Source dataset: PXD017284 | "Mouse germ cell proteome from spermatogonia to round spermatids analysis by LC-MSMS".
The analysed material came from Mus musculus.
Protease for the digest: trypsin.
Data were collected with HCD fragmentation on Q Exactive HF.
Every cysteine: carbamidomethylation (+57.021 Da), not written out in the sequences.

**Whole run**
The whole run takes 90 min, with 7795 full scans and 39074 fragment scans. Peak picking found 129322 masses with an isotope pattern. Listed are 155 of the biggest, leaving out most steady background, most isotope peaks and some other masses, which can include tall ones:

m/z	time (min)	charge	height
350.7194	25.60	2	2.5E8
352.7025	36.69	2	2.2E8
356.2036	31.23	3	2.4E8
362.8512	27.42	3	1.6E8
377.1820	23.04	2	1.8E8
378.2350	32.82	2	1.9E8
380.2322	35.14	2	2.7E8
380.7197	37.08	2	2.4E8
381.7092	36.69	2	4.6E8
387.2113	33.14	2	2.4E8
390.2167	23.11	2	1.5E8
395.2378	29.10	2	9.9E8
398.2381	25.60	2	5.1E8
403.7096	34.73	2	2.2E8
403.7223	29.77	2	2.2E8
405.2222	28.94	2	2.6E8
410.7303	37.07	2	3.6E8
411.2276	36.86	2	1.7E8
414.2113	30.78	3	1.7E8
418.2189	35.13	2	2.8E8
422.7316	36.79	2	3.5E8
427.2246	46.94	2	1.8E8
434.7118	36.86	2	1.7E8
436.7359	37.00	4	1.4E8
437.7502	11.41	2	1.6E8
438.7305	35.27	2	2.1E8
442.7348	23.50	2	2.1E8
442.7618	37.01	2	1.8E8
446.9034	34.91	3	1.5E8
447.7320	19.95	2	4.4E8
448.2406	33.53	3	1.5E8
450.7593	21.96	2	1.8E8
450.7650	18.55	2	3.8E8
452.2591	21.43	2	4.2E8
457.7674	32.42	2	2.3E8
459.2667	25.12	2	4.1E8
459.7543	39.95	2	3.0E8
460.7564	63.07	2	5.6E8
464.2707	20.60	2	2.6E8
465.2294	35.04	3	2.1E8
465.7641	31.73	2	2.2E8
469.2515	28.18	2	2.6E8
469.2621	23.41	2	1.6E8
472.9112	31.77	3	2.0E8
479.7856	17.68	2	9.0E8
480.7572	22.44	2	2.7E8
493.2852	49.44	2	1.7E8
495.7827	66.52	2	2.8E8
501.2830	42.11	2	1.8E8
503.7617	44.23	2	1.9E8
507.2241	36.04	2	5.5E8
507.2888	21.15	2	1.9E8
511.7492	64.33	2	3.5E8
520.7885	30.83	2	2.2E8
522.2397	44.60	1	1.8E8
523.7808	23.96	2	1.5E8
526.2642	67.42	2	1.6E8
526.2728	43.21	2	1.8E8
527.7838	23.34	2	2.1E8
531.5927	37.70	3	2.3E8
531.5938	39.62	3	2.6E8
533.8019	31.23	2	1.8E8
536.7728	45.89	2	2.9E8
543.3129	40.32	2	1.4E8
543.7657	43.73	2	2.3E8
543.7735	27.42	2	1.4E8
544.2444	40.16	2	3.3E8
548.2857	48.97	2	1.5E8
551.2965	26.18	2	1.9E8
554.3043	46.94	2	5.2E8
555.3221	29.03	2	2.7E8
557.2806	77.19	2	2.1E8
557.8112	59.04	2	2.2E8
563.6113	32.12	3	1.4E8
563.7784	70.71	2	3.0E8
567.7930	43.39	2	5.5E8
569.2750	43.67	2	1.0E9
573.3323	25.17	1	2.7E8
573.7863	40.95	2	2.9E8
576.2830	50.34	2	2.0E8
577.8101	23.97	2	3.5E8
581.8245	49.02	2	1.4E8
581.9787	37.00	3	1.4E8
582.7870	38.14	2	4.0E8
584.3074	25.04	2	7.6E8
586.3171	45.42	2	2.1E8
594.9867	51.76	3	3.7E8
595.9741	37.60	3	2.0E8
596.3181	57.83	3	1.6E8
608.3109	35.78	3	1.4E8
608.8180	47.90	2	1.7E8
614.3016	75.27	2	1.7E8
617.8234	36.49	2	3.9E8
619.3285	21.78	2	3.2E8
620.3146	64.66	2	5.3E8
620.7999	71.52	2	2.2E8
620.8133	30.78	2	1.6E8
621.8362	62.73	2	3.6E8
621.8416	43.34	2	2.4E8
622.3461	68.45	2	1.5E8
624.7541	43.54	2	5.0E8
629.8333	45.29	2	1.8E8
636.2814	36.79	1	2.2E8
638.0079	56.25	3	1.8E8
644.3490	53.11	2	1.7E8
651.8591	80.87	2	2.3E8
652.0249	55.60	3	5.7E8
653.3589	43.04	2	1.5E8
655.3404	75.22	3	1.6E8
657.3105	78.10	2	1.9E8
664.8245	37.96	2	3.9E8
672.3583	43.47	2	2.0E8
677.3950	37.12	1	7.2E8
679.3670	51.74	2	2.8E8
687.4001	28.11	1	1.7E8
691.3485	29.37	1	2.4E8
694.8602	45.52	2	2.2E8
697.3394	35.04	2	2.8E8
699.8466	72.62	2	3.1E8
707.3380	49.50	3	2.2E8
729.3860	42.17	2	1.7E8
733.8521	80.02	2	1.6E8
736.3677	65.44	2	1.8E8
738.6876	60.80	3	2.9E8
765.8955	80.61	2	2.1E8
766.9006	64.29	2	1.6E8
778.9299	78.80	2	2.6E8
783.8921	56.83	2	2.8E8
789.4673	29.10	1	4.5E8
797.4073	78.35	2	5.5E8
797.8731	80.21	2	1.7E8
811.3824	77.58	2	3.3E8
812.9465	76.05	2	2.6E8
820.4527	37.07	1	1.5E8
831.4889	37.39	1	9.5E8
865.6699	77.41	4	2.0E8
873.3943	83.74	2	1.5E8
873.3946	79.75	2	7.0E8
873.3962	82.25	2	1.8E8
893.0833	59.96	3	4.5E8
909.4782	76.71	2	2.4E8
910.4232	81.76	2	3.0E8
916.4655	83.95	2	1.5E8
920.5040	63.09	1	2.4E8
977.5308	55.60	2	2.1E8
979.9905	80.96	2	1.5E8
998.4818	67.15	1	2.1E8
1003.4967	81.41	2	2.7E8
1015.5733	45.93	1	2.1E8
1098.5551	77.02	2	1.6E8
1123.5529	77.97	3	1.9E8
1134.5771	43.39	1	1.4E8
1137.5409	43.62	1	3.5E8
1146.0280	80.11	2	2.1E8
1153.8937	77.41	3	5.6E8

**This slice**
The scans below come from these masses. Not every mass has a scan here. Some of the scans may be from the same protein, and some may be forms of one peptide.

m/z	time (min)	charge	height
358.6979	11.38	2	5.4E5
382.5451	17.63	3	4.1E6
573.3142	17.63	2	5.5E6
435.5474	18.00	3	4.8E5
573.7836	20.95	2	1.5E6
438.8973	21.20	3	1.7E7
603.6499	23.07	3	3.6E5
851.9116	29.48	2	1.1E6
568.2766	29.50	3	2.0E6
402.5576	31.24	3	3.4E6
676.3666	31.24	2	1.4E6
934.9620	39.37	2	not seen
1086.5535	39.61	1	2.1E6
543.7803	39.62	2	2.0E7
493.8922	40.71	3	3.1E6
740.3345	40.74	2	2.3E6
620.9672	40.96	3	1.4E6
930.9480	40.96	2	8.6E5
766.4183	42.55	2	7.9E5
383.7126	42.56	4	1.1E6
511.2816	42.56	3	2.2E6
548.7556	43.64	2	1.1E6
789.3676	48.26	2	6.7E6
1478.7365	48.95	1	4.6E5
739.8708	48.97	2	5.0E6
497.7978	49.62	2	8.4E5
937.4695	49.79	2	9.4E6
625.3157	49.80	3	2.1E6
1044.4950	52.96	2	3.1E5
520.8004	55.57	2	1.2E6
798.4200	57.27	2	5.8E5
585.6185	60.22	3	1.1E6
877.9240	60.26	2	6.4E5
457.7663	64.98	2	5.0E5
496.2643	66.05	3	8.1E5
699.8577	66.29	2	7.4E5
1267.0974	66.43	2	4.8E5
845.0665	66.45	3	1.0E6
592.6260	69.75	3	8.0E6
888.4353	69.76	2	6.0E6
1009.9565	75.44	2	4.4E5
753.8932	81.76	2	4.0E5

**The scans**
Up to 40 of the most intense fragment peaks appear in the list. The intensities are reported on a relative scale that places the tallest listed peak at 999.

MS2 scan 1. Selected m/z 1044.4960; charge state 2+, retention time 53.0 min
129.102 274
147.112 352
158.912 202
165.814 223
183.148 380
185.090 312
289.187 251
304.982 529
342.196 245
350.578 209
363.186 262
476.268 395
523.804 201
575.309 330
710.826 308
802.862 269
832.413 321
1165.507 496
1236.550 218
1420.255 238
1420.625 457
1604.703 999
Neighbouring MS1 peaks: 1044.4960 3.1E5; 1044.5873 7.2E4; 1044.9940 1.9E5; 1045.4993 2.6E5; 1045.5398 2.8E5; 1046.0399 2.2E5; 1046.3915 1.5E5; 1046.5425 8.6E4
Identified fragments:
* 129.102 = y1-H2O
* 147.112 = y1
* 185.090 = internal-SP
* 289.187 = y3
* 575.309 = y6
* 710.826 = y15++
* 802.862 = y17++
* 832.413 = y9
* 1165.507 = y12
* 1236.550 = y13
* 1420.625 = y15
* 1604.703 = y17
Proposed peptide: VSSPLPSPSAMSDAAN(deam)SQAAAK (confidence 0.85)
Source protein: Transcriptional repressor p66-beta (Gatad2b, Q8VHR5)

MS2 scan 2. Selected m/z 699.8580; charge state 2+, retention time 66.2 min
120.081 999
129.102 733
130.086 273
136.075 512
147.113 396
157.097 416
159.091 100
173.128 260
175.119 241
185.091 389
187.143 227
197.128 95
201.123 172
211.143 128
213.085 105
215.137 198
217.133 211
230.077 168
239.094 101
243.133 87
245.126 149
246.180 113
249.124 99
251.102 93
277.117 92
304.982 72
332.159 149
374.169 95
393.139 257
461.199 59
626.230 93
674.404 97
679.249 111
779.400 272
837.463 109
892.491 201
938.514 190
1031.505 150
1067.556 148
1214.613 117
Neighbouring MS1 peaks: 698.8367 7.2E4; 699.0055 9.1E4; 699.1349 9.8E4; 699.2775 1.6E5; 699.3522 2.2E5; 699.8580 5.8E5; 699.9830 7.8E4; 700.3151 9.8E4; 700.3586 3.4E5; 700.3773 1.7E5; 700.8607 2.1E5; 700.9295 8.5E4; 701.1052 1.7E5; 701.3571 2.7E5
Identified fragments:
* 120.081 = imm. F
* 129.102 = y1-H2O
* 130.086 = y1-NH3
* 136.075 = imm. Y
* 147.113 = y1
* 157.097 = a2
* 185.091 = b2
* 215.137 = internal-EL-CO
* 217.133 = internal-PF-CO
* 243.133 = internal-EL
* 245.126 = internal-PF
* 246.180 = y2
* 249.124 = internal-FE-CO
* 251.102 = internal-YS
* 277.117 = internal-FE
* 332.159 = b3
* 374.169 = internal-PFE
* 461.199 = b4
* 674.404 = y6
* 837.463 = y7
* 938.514 = y8
* 1067.556 = y9
* 1214.613 = y10
Proposed peptide: SPFETYSVELVK (confidence 0.99)
Source protein: InaD-like protein (Patj, Q63ZW7)

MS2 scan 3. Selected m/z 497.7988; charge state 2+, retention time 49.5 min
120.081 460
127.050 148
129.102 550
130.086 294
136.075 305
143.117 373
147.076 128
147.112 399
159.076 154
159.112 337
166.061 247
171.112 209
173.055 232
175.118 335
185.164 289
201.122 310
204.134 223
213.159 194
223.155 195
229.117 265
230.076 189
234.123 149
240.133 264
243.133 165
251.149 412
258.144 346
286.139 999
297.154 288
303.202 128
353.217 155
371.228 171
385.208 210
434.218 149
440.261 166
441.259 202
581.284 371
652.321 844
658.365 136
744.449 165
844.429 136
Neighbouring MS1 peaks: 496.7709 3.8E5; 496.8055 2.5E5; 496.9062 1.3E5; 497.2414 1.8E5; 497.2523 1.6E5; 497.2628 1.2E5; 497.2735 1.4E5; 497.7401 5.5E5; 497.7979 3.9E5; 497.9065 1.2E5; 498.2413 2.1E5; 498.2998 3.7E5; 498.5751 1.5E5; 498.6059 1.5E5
Identified fragments:
* 129.102 = y1-H2O
* 130.086 = y1-NH3
* 147.112 = y1
* 223.155 = a2
* 251.149 = b2
* 258.144 = y2-H2O
* 371.228 = y3-H2O
* 441.259 = y7++
* 744.449 = y6
Proposed peptide: LHIIELEK (confidence 0.75); else IHLLELEK (confidence 0.15)
These differ only by I and L, which have the same mass.
Source protein: InaD-like protein (Patj, Q63ZW7) (or a close relative)
Likely interfering peptide: GDGLAFQMR [z=2] - b2 173.055, y1 175.118, b3 230.076, y3 434.218, y4 581.284, y5 652.321

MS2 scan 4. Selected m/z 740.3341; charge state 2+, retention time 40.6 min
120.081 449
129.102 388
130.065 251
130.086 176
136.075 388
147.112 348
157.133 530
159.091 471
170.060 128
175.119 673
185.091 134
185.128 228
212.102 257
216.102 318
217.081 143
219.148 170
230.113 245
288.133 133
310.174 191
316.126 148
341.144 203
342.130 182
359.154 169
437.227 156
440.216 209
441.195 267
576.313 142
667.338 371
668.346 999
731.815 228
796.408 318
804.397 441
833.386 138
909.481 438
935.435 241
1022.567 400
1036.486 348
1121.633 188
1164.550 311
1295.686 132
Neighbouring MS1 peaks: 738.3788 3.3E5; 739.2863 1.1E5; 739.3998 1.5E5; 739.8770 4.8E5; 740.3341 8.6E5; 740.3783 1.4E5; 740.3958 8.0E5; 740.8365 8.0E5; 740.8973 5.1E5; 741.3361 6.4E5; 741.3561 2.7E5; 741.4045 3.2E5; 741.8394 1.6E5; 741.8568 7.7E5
Identified fragments:
* 136.075 = imm. Y
* 159.091 = imm. W
* 175.119 = y1
* 288.133 = a2
* 316.126 = b2
* 667.338 = y5
* 731.815 = prec-NH3++
* 804.397 = y6
* 935.435 = y7
* 1036.486 = y8
* 1164.550 = y9
Proposed peptide: WEQTMHSIYER (confidence 0.99)
Source protein: Malonyl-CoA-acyl carrier protein transacylase, mitochondrial (Mcat, Q8R3F5)
Likely interfering peptide: QTEVLLQPNPNAR [z=2] - b2 230.113, b3 359.154, y6 668.346, y7 796.408, y8 909.481, y9 1022.567, y10 1121.633

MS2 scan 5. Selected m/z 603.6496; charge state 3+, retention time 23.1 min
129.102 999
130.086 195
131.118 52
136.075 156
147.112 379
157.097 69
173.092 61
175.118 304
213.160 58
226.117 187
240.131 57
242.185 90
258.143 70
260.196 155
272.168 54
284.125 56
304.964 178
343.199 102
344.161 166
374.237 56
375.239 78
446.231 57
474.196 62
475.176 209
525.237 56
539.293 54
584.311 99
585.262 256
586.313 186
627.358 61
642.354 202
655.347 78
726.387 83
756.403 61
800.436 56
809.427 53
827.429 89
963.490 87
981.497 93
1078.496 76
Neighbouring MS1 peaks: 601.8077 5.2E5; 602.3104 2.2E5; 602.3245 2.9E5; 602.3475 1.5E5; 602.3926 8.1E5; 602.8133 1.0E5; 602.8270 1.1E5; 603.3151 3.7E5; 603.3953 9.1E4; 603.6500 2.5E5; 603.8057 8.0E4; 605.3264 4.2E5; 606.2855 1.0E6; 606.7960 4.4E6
Identified fragments:
* 129.102 = y1-H2O
* 130.086 = y1-NH3
* 147.112 = y1
* 446.231 = y4
* 584.311 = b5
* 627.358 = a6
* 642.354 = y6
* 655.347 = b6
* 726.387 = b7
* 756.403 = y7
* 809.427 = b8-H2O
* 827.429 = b8
* 981.497 = y9
Proposed peptide: REVAQAATPQNPVNQGK picked at isotope +1 (confidence 0.98)
Source protein: G2 and S phase-expressed protein 1 (Gtse1, Q8R080)

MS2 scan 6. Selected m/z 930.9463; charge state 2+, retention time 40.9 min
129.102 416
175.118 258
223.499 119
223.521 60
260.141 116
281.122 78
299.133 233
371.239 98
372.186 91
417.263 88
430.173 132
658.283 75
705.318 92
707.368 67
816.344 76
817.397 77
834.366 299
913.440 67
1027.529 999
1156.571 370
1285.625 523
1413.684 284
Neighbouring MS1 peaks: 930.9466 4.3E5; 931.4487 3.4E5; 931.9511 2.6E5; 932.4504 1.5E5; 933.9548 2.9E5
Identified fragments:
* 175.118 = y1
* 260.141 = internal-MK
* 299.133 = b4-H2O
* 371.239 = y3
* 430.173 = b5-H2O
* 705.318 = b7
* 707.368 = y13++
* 816.344 = b8-H2O
* 817.397 = y8
* 834.366 = b8
* 913.440 = y9-NH3
* 1027.529 = y10
* 1156.571 = y11
* 1285.625 = y12
Proposed peptide: GGTTMKEEPLGSGMNPVR (confidence 0.90)
Source protein: Transcription factor COE3 (Ebf3, O08791)

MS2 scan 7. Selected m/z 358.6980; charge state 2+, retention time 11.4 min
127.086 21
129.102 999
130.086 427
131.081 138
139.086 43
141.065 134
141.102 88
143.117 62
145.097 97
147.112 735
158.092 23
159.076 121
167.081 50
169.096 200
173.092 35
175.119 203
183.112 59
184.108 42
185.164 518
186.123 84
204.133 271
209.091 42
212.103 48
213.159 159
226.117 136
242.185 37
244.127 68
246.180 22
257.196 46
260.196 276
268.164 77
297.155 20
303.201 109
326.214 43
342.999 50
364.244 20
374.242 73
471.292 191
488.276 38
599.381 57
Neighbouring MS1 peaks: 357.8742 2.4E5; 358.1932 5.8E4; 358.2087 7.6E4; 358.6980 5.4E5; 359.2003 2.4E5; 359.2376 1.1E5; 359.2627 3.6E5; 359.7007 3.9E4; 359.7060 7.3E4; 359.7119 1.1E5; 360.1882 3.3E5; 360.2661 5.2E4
Identified fragments: no ion series assigned
Proposed peptide: none found

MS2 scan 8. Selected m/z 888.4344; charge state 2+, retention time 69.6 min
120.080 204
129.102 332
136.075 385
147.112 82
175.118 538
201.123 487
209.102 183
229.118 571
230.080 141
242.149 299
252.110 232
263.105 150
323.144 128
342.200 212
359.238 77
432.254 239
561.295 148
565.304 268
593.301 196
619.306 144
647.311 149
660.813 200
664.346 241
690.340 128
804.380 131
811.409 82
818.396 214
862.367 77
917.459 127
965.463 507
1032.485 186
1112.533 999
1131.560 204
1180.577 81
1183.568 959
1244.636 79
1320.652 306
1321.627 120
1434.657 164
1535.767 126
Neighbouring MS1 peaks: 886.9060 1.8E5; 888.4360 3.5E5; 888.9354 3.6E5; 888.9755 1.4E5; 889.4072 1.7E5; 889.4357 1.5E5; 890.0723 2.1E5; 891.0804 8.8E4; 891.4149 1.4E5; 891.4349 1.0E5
Identified fragments:
* 120.080 = imm. F
* 175.118 = y1
* 201.123 = a2
* 209.102 = internal-HA
* 229.118 = b2
* 252.110 = internal-NH
* 323.144 = internal-NHA
* 342.200 = b3
* 432.254 = y4
* 561.295 = y5
* 565.304 = a5
* 593.301 = b5
* 647.311 = b6-NH3
* 660.813 = y11++
* 690.340 = y6
* 811.409 = b7
* 818.396 = y7
* 965.463 = y8
* 1112.533 = y9
* 1183.568 = y10
* 1434.657 = y12
Proposed peptide: DLLNHAFFQEETGVR (confidence 0.99)
Source protein: Serine/threonine-protein kinase WNK1 (Wnk1, P83741)

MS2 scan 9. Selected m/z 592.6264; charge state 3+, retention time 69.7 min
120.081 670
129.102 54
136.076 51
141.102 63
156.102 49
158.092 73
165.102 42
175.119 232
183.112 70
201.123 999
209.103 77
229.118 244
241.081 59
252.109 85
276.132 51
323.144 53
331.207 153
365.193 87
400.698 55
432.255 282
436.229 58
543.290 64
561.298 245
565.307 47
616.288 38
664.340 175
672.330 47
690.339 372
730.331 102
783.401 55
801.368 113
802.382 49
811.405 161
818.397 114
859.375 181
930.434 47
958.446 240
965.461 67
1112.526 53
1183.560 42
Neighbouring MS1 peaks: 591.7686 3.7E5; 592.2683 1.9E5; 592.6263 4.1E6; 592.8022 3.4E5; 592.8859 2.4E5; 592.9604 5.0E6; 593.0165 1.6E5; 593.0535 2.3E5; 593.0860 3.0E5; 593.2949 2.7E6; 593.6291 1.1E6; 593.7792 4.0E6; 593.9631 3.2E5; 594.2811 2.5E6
The same neutral mass as scan 8, at another charge and at about the same time. Recurring here: scan 8's y1, y4, y5, y6, y7, y8, y9 and y10.
Identified fragments:
* 120.081 = imm. F
* 158.092 = y1-NH3
* 175.119 = y1
* 201.123 = a2
* 209.103 = internal-HA
* 229.118 = b2
* 252.109 = internal-NH
* 276.132 = internal-FQ
* 323.144 = internal-NHA
* 331.207 = y3
* 365.193 = internal-LNH
* 400.698 = y7-H2O++
* 432.255 = y4
* 436.229 = internal-LNHA
* 543.290 = y5-H2O
* 561.298 = y5
* 664.340 = b6
* 672.330 = y6-H2O
* 690.339 = y6
* 811.405 = b7
* 818.397 = y7
* 965.461 = y8
* 1112.526 = y9
* 1183.560 = y10
Proposed peptide: DLLNHAFFQEETGVR (confidence 0.99)
Source protein: Serine/threonine-protein kinase WNK1 (Wnk1, P83741)

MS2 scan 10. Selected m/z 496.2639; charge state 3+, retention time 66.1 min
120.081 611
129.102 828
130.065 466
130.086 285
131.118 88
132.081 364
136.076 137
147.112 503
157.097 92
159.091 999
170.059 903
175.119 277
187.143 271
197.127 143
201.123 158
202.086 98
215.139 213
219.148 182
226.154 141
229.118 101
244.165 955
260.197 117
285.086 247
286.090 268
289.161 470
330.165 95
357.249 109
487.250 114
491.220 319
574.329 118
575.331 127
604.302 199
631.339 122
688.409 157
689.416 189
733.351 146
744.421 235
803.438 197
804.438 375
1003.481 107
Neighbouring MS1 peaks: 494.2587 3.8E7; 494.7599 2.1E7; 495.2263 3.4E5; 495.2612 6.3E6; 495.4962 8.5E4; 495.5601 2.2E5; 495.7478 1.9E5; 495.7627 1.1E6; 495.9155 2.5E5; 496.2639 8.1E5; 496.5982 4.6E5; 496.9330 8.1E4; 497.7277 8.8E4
Identified fragments:
* 129.102 = a2
* 157.097 = b2
* 175.119 = y1
* 289.161 = y2
* 330.165 = internal-ELS
* 491.220 = y4
* 604.302 = y5
* 733.351 = y6
* 1003.481 = y9
Proposed peptide: GVITIAAQELSDNR (confidence 0.99)
Source protein: Copine-2 (Cpne2, P59108)

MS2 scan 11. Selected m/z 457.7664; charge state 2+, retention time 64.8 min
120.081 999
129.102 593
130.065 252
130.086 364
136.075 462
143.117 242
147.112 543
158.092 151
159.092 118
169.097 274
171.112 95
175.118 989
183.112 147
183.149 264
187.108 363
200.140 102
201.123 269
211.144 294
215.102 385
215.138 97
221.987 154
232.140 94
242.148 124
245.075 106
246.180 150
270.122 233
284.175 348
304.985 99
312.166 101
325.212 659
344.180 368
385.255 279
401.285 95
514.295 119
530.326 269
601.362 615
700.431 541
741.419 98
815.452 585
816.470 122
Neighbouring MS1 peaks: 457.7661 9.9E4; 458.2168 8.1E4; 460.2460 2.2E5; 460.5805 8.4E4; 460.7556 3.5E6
Identified fragments:
* 158.092 = y1-NH3
* 175.118 = y1
* 187.108 = a2
* 215.102 = b2
* 401.285 = y3
* 530.326 = y4
* 601.362 = y5
* 700.431 = y6
* 815.452 = y7
Proposed peptide: VDVAELLR (confidence 0.99)
Source protein: Malonyl-CoA-acyl carrier protein transacylase, mitochondrial (Mcat, Q8R3F5)

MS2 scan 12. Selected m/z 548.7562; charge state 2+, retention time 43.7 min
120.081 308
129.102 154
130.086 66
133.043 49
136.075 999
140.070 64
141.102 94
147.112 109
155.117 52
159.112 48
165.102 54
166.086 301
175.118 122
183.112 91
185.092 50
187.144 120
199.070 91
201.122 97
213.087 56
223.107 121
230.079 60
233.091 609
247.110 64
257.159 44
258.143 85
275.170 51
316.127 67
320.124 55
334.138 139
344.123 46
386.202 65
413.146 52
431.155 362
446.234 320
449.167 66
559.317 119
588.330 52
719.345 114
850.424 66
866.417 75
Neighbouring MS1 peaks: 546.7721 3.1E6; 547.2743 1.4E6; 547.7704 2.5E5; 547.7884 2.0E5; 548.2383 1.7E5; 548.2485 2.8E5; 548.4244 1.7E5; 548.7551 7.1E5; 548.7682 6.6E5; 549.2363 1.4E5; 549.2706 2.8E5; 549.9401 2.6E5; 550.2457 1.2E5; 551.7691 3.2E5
Identified fragments:
* 120.081 = imm. F
* 133.043 = imm. C(cam)
* 175.118 = y1
* 213.087 = b2-H2O
* 446.234 = y4
* 559.317 = y5
* 719.345 = y6
* 866.417 = y7
Proposed peptide: ETFCLPSSR (confidence 0.99)
Source protein: G2 and S phase-expressed protein 1 (Gtse1, Q8R080)

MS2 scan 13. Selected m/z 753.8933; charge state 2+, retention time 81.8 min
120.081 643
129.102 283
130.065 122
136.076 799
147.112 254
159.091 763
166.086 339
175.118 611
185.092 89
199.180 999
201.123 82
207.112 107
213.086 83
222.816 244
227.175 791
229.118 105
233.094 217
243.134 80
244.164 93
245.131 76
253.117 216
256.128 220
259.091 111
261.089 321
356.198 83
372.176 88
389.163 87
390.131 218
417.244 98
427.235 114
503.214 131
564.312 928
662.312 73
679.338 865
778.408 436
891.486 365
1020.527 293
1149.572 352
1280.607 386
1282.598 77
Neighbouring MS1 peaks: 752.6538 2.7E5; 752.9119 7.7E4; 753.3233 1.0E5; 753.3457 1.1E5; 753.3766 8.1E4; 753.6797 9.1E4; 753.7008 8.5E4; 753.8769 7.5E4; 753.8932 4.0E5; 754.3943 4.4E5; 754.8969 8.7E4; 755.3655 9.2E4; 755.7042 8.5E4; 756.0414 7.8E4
Identified fragments:
* 120.081 = imm. F
* 175.118 = y1
* 199.180 = a2
* 227.175 = b2
* 233.094 = internal-ME-CO
* 243.134 = internal-EL
* 245.131 = internal-LM
* 259.091 = internal-EE
* 261.089 = internal-ME
* 372.176 = internal-EEL
* 390.131 = internal-MEE
* 417.244 = y3
* 503.214 = internal-LMEE
* 564.312 = y4
* 662.312 = y5-NH3
* 679.338 = y5
* 778.408 = y6
* 891.486 = y7
* 1020.527 = y8
* 1149.572 = y9
* 1280.607 = y10
Proposed peptide: LLMEELVN(deam)FIER (confidence 0.99)
Source protein: Integrator complex subunit 9 (Ints9, Q8K114)

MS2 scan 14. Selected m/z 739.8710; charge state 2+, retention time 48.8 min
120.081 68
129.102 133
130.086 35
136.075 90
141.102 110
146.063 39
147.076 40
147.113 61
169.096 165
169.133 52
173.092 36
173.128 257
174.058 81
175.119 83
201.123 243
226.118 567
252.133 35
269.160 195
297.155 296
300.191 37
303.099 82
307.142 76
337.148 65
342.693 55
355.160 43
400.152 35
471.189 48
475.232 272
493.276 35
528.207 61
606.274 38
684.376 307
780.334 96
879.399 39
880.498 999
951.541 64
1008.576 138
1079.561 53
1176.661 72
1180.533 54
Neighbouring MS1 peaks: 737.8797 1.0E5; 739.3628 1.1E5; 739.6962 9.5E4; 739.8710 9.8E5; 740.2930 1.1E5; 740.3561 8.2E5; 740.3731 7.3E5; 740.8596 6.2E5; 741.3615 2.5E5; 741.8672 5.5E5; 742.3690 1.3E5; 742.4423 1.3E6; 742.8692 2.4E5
Identified fragments:
* 146.063 = a1
* 174.058 = b1
* 175.119 = y1
* 226.118 = internal-PAG
* 297.155 = internal-PAGA
* 303.099 = b2
* 342.693 = y8++
* 355.160 = internal-EPAG
* 400.152 = b3
* 471.189 = b4
* 493.276 = internal-PAGAPV
* 528.207 = b5
* 684.376 = y8
* 880.498 = y10
* 951.541 = y11
Proposed peptide: (ac)-MEPAGAPVPAGAAAAR (confidence 0.99)
Source protein: Histone acetyltransferase (Kat7, A0AA74KSS6)
Likely interfering peptide: SIVTAEVSSMPACK [z=2] - y1 147.113, b2 201.123, b3 300.191, y2 307.142, y4 475.232, y5 606.274, y7 780.334, y8 879.399, y11 1180.533

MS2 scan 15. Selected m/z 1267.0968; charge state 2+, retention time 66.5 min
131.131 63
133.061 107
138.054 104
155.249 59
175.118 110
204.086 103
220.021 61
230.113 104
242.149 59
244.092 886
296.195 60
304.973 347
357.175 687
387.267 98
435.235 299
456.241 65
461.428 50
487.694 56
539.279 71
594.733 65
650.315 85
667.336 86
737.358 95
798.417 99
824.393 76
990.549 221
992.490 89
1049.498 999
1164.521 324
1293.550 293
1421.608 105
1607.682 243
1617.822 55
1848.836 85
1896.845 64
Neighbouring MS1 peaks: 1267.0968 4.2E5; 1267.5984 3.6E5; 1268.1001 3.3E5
Identified fragments:
* 175.118 = y1
* 230.113 = internal-TQ
* 242.149 = internal-QL
* 244.092 = b2
* 357.175 = b3
* 435.235 = y3
* 456.241 = b4
* 539.279 = b5-H2O
* 650.315 = y5
* 667.336 = b6-H2O
* 737.358 = y6
* 798.417 = b7
* 824.393 = y7
* 992.490 = y9
* 1049.498 = y10
* 1164.521 = y11
* 1293.550 = y12
* 1421.608 = y13
* 1607.682 = y14
* 1848.836 = y16
Proposed peptide: DQLVTQLQWQEN(deam)GPASSNTPYR (confidence 0.99)
Source protein: Guanine nucleotide-exchange factor SEC12 (Preb, Q9WUQ2)

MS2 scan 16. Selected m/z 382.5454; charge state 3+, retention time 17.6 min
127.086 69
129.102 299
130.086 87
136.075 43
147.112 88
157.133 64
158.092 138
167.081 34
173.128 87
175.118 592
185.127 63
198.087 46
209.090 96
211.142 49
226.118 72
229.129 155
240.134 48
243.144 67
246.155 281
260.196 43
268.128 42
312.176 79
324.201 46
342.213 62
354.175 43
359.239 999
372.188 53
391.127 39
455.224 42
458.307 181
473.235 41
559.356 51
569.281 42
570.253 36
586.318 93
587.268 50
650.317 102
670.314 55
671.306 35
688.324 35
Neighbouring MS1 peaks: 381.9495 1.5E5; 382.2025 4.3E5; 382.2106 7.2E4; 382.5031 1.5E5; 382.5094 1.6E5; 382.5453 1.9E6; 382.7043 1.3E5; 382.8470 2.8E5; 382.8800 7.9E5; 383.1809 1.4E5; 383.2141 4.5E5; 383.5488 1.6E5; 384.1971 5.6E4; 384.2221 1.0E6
Identified fragments:
* 157.133 = internal-LA-CO
* 158.092 = y1-NH3
* 175.118 = y1
* 185.127 = internal-LA
* 226.118 = b2-NH3
* 229.129 = y2-NH3
* 243.144 = b2
* 246.155 = y2
* 342.213 = y3-NH3
* 354.175 = b3-H2O
* 359.239 = y3
* 372.188 = b3
* 455.224 = b4-H2O
* 458.307 = y4
* 473.235 = b4
* 559.356 = y5
* 570.253 = b5-NH3
* 670.314 = b6-H2O
* 671.306 = b6-NH3
* 688.324 = b6
Proposed peptide: NKETNTVLAR (confidence 0.99)
Source protein: RalBP1-associated Eps domain-containing protein 1 (Reps1, O54916)

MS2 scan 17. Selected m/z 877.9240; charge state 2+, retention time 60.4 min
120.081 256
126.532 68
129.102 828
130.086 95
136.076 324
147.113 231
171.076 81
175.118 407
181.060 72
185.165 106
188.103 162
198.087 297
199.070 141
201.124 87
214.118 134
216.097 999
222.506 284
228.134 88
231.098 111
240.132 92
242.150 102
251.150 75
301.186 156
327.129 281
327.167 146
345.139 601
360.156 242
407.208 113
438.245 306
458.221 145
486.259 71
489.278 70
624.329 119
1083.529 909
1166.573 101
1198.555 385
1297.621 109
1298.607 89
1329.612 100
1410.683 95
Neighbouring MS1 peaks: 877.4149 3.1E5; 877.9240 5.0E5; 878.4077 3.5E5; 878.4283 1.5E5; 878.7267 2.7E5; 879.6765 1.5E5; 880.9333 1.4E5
Identified fragments:
* 120.081 = imm. F
* 129.102 = y1-H2O
* 130.086 = y1-NH3
* 147.113 = y1
* 188.103 = a2
* 198.087 = b2-H2O
* 199.070 = b2-NH3
* 216.097 = b2
* 231.098 = internal-TE
* 301.186 = y3
* 327.129 = b3-H2O
* 345.139 = b3
* 438.245 = y4
* 458.221 = b4
* 624.329 = y5
* 1083.529 = y9
* 1198.555 = y10
* 1297.621 = y11
Proposed peptide: NTELVDPSFQWHGPK (confidence 0.99)
Source protein: Zona pellucida-binding protein 1 (Zpbp, Q62522)

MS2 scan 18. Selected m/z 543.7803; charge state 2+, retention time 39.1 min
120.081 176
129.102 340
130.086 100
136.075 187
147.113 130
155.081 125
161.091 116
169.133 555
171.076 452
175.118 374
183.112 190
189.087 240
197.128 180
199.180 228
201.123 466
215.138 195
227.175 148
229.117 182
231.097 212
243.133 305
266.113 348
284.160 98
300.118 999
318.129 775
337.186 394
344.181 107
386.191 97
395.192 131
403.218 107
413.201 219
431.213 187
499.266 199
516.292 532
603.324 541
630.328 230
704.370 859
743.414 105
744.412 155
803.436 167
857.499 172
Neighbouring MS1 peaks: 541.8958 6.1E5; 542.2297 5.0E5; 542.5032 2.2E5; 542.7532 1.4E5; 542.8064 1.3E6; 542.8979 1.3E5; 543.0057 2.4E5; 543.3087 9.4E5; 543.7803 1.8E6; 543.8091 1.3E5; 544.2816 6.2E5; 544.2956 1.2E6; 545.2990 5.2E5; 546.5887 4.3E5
Identified fragments:
* 120.081 = imm. F
* 175.118 = y1
* 266.113 = b3-H2O
* 499.266 = y4-NH3
* 516.292 = y4
* 603.324 = y5
* 704.370 = y6
* 803.436 = y7
Proposed peptide: EGPVTSPPFR (confidence 0.99)
Source protein: Serine/threonine-protein kinase WNK1 (Wnk1, P83741)

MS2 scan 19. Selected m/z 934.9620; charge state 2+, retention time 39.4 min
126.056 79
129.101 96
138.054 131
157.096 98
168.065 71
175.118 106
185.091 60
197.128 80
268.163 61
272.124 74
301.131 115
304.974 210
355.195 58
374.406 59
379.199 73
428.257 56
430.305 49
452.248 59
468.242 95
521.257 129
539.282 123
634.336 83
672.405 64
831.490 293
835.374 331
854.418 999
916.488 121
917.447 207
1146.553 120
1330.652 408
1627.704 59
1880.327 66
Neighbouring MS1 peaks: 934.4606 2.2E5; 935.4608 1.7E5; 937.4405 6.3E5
Identified fragments:
* 129.101 = y1-H2O
* 157.096 = a2
* 185.091 = b2
* 268.163 = internal-PVA
* 272.124 = b3
* 355.195 = internal-SPVA
* 452.248 = internal-PSPVA
* 468.242 = b5
* 539.282 = b6
* 835.374 = y9
* 1146.553 = y12
* 1330.652 = y14
Proposed peptide: SPSPVAPSPLTPTSSSGDGK (confidence 0.90)
Source protein: RAB6-interacting golgin (Gorab, Q8BRM2)

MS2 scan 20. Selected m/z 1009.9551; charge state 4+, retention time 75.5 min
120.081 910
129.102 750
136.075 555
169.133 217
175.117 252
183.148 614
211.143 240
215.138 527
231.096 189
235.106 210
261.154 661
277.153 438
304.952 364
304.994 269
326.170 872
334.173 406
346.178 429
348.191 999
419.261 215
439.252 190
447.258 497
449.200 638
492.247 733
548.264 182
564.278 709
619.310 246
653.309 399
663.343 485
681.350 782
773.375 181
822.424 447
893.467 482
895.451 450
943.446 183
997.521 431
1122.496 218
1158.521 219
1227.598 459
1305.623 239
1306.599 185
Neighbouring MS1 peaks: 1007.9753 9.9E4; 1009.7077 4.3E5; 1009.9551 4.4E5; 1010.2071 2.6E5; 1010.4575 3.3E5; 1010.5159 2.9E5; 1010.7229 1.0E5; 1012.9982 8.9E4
Identified fragments:
* 120.081 = imm. F
* 129.102 = y1-H2O
* 261.154 = y2
* 548.264 = y9-NH3++
* 653.309 = b11++
* 943.446 = b8
* 997.521 = y8
* 1122.496 = y20++
* 1158.521 = b10
* 1305.623 = b11
Proposed peptide: HESLFSLETNFLEEDSGGSCSQRPSQDPFQQHVNK picked at isotope +2 (confidence 0.55)
Source protein: U3 small nucleolar RNA-associated protein 25 homolog (Utp25, Q8BTT6), if the peptide is right

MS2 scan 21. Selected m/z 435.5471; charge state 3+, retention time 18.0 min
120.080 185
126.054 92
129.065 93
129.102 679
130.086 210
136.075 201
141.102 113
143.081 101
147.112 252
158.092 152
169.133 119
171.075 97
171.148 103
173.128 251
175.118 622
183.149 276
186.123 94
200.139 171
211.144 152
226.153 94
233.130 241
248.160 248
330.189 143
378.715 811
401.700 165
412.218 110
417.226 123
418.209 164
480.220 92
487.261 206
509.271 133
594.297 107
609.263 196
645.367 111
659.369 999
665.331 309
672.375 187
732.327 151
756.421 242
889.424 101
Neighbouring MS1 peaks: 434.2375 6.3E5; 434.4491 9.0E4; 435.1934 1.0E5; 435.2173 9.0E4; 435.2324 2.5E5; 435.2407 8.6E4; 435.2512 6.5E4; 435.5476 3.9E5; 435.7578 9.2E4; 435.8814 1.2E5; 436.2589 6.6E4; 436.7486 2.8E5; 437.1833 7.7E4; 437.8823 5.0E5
Identified fragments:
* 136.075 = imm. Y
* 158.092 = y1-NH3
* 175.118 = y1
* 401.700 = y6++
* 594.297 = y4
* 665.331 = y5
* 889.424 = y7
Proposed peptide: NTSLSHAQQYR (confidence 0.99)
Source protein: Battenin (Cln3, Q61124)

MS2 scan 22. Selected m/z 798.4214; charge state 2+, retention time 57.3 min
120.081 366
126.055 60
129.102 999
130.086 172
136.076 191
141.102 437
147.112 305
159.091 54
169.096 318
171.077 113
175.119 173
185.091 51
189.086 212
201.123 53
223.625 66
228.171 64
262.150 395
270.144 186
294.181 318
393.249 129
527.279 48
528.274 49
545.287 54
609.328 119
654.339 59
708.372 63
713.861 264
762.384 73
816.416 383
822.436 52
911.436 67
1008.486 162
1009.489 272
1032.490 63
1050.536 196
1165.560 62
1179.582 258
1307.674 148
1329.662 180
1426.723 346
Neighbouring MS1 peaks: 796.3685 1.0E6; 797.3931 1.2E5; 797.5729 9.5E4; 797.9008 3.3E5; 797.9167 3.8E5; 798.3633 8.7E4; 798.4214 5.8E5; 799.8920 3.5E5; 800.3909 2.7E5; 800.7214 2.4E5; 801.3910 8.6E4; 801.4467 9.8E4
Identified fragments:
* 120.081 = imm. F
* 129.102 = y1-H2O
* 130.086 = y1-NH3
* 147.112 = y1
* 171.077 = b2-H2O
* 189.086 = b2
* 270.144 = b3-H2O
* 294.181 = y2
* 393.249 = y3
* 527.279 = b5-H2O
* 528.274 = b5-NH3
* 545.287 = b5
* 609.328 = y5
* 654.339 = y11++
* 822.436 = y7
* 1050.536 = y9
* 1179.582 = y10
* 1307.674 = y11
Proposed peptide: TSVKEDLNVSEVFK picked at isotope +1 (confidence 0.99)
Source protein: Ras-related protein Rab-23 (Rab23, P35288)

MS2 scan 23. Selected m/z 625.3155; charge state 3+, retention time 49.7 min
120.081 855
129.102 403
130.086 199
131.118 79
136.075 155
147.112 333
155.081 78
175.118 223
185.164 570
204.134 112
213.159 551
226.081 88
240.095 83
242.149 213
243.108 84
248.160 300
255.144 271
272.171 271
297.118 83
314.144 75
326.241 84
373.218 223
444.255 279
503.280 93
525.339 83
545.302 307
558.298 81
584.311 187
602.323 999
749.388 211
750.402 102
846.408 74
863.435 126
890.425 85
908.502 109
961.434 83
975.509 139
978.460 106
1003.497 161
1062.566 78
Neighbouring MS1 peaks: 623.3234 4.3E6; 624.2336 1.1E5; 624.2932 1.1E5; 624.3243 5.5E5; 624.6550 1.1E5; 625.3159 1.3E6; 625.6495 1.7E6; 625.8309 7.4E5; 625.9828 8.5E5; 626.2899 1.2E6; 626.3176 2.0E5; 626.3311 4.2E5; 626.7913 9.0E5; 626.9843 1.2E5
Identified fragments:
* 120.081 = imm. F
* 175.118 = y1
* 185.164 = a2
* 213.159 = b2
* 242.149 = internal-IQ
* 243.108 = internal-NQ
* 255.144 = y2-NH3
* 272.171 = y2
* 314.144 = internal-QAN
* 326.241 = b3
* 373.218 = y3
* 444.255 = y4
* 525.339 = b5
* 545.302 = y5
* 584.311 = y6-H2O
* 602.323 = y6
* 749.388 = y7
* 846.408 = y8-NH3
* 863.435 = y8
* 961.434 = y9-NH3
* 978.460 = y9
Proposed peptide: VLIQANQEDNFGTATPR (confidence 0.99)
Source protein: Nuclear pore complex protein Nup107 (Nup107, Q8BH74)

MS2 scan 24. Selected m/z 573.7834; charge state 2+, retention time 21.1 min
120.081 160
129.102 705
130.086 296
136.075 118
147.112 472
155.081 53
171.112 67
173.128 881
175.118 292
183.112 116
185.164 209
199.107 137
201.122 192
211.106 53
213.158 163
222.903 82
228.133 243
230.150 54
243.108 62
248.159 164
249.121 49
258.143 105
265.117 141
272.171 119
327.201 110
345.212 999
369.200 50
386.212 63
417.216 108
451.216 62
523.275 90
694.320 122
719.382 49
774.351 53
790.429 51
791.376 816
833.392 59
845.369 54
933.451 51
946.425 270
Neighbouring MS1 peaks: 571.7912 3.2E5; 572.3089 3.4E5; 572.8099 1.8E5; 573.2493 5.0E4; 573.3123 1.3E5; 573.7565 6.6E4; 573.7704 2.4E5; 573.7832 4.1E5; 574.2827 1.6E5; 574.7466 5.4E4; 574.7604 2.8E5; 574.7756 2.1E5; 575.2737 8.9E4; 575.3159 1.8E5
Identified fragments:
* 136.075 = imm. Y
* 175.118 = y1
* 211.106 = b2-NH3
* 228.133 = b2
* 417.216 = y3
* 694.320 = y5
* 774.351 = y6-NH3
* 791.376 = y6
Proposed peptide: LNQPNYNQR (confidence 0.99)
Source protein: Six6os1 protein (4930447C04Rik, B2RQE0)

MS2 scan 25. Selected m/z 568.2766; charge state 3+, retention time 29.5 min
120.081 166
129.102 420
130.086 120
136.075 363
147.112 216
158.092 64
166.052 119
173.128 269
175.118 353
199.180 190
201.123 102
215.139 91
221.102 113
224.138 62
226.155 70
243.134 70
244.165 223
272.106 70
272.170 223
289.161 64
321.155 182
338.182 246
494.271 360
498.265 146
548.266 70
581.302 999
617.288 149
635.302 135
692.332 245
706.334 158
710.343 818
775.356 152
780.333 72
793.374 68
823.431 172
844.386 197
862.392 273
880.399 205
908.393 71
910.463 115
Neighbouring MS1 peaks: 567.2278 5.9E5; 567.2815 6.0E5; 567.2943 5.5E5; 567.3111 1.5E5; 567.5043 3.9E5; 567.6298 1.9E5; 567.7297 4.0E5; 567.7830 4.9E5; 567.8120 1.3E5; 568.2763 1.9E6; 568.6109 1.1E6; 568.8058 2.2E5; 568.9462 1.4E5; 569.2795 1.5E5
Identified fragments:
* 136.075 = imm. Y
* 158.092 = y1-NH3
* 173.128 = internal-SL-CO
* 175.118 = y1
* 201.123 = internal-SL
* 215.139 = internal-LE-CO
* 243.134 = internal-LE
* 321.155 = y2-NH3
* 338.182 = y2
* 494.271 = y4
* 548.266 = b6
* 581.302 = y5
* 617.288 = b7-H2O
* 635.302 = b7
* 692.332 = y6-H2O
* 706.334 = b8
* 710.343 = y6
* 775.356 = b9-H2O
* 793.374 = b9
* 823.431 = y7
* 862.392 = b10-H2O
* 880.399 = b10
* 910.463 = y8
Proposed peptide: KSSTSGSASSLESGVYR (confidence 0.99)
Source protein: G2 and S phase-expressed protein 1 (Gtse1, Q8R080)

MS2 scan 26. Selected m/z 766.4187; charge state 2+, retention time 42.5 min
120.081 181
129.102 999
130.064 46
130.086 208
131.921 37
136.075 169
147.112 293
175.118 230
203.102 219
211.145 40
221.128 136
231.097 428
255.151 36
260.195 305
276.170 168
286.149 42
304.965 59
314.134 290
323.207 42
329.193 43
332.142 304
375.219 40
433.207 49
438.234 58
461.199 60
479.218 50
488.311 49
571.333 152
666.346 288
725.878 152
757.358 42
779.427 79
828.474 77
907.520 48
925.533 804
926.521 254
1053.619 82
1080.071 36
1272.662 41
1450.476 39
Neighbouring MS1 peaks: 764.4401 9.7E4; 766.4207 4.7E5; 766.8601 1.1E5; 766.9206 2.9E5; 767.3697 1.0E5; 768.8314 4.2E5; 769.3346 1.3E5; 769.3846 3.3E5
Identified fragments:
* 120.081 = imm. F
* 129.102 = y1-H2O
* 130.086 = y1-NH3
* 147.112 = y1
* 203.102 = a2
* 231.097 = b2
* 260.195 = y2
* 276.170 = internal-FK
* 314.134 = b3-H2O
* 323.207 = internal-KPP
* 332.142 = b3
* 375.219 = y3
* 438.234 = internal-PPKD
* 461.199 = b4-H2O
* 479.218 = b4
* 488.311 = y4
* 666.346 = internal-PPKDID
* 828.474 = y7
* 907.520 = y8-H2O
* 925.533 = y8
* 1053.619 = y9
* 1272.662 = b11
Proposed peptide: TETFKPPKDIDLK (confidence 0.99)
Source protein: U3 small nucleolar RNA-associated protein 25 homolog (Utp25, Q8BTT6)

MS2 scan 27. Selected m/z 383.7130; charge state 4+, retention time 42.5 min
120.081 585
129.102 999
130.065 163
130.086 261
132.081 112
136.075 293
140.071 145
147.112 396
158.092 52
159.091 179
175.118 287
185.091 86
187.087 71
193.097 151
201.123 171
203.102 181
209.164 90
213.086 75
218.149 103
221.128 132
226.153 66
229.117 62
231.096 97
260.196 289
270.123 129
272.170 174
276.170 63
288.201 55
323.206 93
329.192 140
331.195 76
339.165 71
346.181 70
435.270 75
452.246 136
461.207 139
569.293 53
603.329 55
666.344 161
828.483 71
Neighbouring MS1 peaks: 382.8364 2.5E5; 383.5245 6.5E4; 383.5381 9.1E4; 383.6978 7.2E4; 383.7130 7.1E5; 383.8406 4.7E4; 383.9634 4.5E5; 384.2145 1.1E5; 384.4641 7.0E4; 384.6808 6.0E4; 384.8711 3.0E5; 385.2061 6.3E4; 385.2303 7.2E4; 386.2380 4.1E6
Same neutral mass as scan 26, in a different charge state and at about the same time. Shared peaks include that scan's b2, y1, y2 and y7.
Identified fragments:
* 120.081 = imm. F
* 129.102 = y1-H2O
* 130.086 = y1-NH3
* 147.112 = y1
* 203.102 = a2
* 213.086 = b2-H2O
* 231.096 = b2
* 260.196 = y2
* 323.206 = internal-KPP
* 461.207 = b4-H2O
* 569.293 = internal-PKDID
* 603.329 = y5
* 666.344 = internal-PPKDID
* 828.483 = y7
Proposed peptide: TETFKPPKDIDLK (confidence 0.90)
Source protein: U3 small nucleolar RNA-associated protein 25 homolog (Utp25, Q8BTT6)

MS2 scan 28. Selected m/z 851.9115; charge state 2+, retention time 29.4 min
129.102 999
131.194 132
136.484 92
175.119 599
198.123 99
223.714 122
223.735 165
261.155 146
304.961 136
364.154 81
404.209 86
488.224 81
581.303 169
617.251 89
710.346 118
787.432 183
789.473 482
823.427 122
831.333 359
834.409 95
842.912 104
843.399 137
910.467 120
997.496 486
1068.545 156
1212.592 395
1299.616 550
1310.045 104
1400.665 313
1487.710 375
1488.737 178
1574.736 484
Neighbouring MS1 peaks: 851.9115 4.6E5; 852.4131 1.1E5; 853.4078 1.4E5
Same neutral mass as scan 25, in a different charge state and at about the same time. Recurring here: that scan's y1, y5, y6, y7 and y8.
Identified fragments:
* 175.119 = y1
* 198.123 = b2-H2O
* 404.209 = b4
* 581.303 = y5
* 710.346 = y6
* 823.427 = y7
* 842.912 = prec-H2O++
* 843.399 = prec-NH3++
* 910.467 = y8
* 997.496 = y9
* 1068.545 = y10
* 1212.592 = y12
* 1299.616 = y13
* 1400.665 = y14
* 1487.710 = y15
* 1574.736 = y16
Proposed peptide: KSSTSGSASSLESGVYR (confidence 0.99)
Source protein: G2 and S phase-expressed protein 1 (Gtse1, Q8R080)

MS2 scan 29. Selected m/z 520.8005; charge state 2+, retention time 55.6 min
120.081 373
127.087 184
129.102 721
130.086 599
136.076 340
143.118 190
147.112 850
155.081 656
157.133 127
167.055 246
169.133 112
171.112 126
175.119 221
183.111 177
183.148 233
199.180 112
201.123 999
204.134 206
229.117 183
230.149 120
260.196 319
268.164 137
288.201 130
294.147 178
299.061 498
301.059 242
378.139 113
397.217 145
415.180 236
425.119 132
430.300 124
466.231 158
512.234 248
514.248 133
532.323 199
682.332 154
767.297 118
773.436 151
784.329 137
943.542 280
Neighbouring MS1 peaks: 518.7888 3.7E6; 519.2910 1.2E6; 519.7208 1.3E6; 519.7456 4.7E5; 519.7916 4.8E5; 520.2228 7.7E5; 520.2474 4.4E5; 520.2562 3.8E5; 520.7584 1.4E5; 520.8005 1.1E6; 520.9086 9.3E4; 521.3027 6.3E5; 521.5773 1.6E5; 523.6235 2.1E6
Identified fragments:
* 127.087 = a2
* 129.102 = y1-H2O
* 130.086 = y1-NH3
* 147.112 = y1
* 155.081 = b2
* 260.196 = y2
* 268.164 = b3
* 415.180 = internal-GIED
* 430.300 = y4
* 512.234 = b5
* 682.332 = b7
* 773.436 = y7
* 943.542 = y9
Proposed peptide: PGIEDVAVLK (confidence 0.99)
Source protein: Early endosome antigen 1 (Eea1, Q8BL66)

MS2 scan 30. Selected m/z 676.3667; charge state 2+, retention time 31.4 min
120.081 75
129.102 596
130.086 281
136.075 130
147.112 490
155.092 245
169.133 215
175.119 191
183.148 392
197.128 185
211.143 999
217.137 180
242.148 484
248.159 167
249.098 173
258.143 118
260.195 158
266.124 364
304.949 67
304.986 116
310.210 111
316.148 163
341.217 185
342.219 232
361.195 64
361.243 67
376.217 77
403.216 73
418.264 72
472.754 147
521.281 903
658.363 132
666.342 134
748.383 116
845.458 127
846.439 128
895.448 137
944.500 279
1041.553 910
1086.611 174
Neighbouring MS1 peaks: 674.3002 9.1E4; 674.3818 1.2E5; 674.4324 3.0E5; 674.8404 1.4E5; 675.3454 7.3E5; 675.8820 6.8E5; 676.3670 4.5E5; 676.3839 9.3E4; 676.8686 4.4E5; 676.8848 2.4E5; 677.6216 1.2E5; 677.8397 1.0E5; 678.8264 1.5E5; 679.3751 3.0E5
Identified fragments:
* 129.102 = y1-H2O
* 130.086 = y1-NH3
* 147.112 = y1
* 249.098 = b2-NH3
* 260.195 = y2
* 266.124 = b2
* 341.217 = internal-LQV
* 361.195 = b3-H2O
* 403.216 = b7++
* 418.264 = y4
* 1086.611 = y10
Proposed peptide: HQLQVQAESALK (confidence 0.99)
Source protein: Early endosome antigen 1 (Eea1, Q8BL66)

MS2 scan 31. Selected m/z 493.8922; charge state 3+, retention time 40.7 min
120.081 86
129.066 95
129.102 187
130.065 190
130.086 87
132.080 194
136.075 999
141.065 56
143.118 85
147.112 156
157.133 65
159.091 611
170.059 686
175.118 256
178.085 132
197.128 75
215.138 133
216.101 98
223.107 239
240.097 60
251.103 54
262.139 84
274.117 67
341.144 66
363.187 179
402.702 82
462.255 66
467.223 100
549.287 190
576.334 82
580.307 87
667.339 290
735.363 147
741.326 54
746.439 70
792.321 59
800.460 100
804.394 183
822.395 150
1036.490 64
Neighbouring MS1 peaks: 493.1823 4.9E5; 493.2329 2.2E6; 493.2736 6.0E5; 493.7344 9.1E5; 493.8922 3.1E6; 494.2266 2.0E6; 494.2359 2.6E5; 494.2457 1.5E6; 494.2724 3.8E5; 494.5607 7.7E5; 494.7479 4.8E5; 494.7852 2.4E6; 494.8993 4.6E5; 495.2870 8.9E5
The same neutral mass as scan 4, in a different charge state and at about the same time. Recurring here: scan 4's y1, y5, y6 and y8.
Identified fragments:
* 136.075 = imm. Y
* 159.091 = imm. W
* 175.118 = y1
* 402.702 = y6++
* 467.223 = y3
* 580.307 = y4
* 667.339 = y5
* 804.394 = y6
* 1036.490 = y8
Proposed peptide: WEQTMHSIYER (confidence 0.99)
Source protein: Malonyl-CoA-acyl carrier protein transacylase, mitochondrial (Mcat, Q8R3F5)

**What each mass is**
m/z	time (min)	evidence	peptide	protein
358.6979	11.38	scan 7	unlabelled	-
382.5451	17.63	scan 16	NKETNTVLAR	Reps1
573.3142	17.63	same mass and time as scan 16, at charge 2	NKETNTVLAR	Reps1
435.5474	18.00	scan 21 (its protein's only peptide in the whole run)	NTSLSHAQQYR	Cln3 (rests on one peptide)
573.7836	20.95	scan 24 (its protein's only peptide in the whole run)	LNQPNYNQR	Six6os1 protein (B2RQE0) (rests on one peptide)
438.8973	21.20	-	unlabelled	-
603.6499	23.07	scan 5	REVAQAATPQNPVNQGK picked at isotope +1	Gtse1
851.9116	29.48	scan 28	KSSTSGSASSLESGVYR	Gtse1
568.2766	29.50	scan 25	KSSTSGSASSLESGVYR	Gtse1
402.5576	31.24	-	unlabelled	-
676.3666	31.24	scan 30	HQLQVQAESALK	Eea1
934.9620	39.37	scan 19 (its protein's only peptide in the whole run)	SPSPVAPSPLTPTSSSGDGK	Gorab (rests on one peptide)
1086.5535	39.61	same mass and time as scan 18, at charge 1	EGPVTSPPFR	Wnk1
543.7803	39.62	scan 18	EGPVTSPPFR	Wnk1
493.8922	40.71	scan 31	WEQTMHSIYER	Mcat
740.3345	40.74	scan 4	WEQTMHSIYER	Mcat
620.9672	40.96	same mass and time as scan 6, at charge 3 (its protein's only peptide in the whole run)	GGTTMKEEPLGSGMNPVR	Ebf3 (rests on one peptide)
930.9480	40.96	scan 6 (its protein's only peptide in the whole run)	GGTTMKEEPLGSGMNPVR	Ebf3 (rests on one peptide)
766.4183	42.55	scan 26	TETFKPPKDIDLK	Utp25
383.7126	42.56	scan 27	TETFKPPKDIDLK	Utp25
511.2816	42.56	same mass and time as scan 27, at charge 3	TETFKPPKDIDLK	Utp25
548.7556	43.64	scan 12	ETFCLPSSR	Gtse1
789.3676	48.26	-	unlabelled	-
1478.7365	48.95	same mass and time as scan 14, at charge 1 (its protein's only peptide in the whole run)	(ac)-MEPAGAPVPAGAAAAR	Kat7 (rests on one peptide)
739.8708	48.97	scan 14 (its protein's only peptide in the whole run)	(ac)-MEPAGAPVPAGAAAAR	Kat7 (rests on one peptide)
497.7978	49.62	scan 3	LHIIELEK (I or L uncertain)	Patj (or a close relative)
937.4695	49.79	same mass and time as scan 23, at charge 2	VLIQANQEDNFGTATPR	Nup107
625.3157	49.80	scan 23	VLIQANQEDNFGTATPR	Nup107
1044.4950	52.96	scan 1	VSSPLPSPSAMSDAAN(deam)SQAAAK	Gatad2b
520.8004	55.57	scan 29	PGIEDVAVLK	Eea1
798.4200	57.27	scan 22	TSVKEDLNVSEVFK picked at isotope +1	Rab23
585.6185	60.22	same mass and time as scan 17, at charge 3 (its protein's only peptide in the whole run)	NTELVDPSFQWHGPK	Zpbp (rests on one peptide)
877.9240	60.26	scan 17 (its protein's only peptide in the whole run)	NTELVDPSFQWHGPK	Zpbp (rests on one peptide)
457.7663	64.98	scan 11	VDVAELLR	Mcat
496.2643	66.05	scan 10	GVITIAAQELSDNR	Cpne2
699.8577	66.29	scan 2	SPFETYSVELVK	Patj
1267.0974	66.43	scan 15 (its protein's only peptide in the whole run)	DQLVTQLQWQEN(deam)GPASSNTPYR	Preb (rests on one peptide)
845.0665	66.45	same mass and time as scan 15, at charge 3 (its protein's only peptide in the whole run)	DQLVTQLQWQEN(deam)GPASSNTPYR	Preb (rests on one peptide)
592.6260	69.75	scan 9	DLLNHAFFQEETGVR	Wnk1
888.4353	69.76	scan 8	DLLNHAFFQEETGVR	Wnk1
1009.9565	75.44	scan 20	HESLFSLETNFLEEDSGGSCSQRPSQDPFQQHVNK picked at isotope +2 (uncertain)	Utp25, if the peptide is right
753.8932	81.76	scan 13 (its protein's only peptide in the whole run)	LLMEELVN(deam)FIER	Ints9 (rests on one peptide)

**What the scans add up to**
- Scans 2 and 3: 2 peptides of InaD-like protein (Patj, Q63ZW7). These scans cover residues 359-370 and 1243-1250 of its 1834 residues. 1 of the peptides could also come from a close relative.
- Scans 4, 11 and 31: 2 peptides of Malonyl-CoA-acyl carrier protein transacylase, mitochondrial (Mcat, Q8R3F5). These scans cover residues 31-38 and 324-334 of its 381 residues.
- Scans 5, 12, 25 and 28: 3 peptides of G2 and S phase-expressed protein 1 (Gtse1, Q8R080). These scans cover residues 100-116, 146-154 and 309-325 of its 741 residues.
- Scans 8, 9 and 18: 2 peptides of Serine/threonine-protein kinase WNK1 (Wnk1, P83741). These scans cover residues 472-486 and 1968-1977 of its 2377 residues.
- Scans 29 and 30: 2 peptides of Early endosome antigen 1 (Eea1, Q8BL66). These scans cover residues 218-227 and 899-910 of its 1411 residues.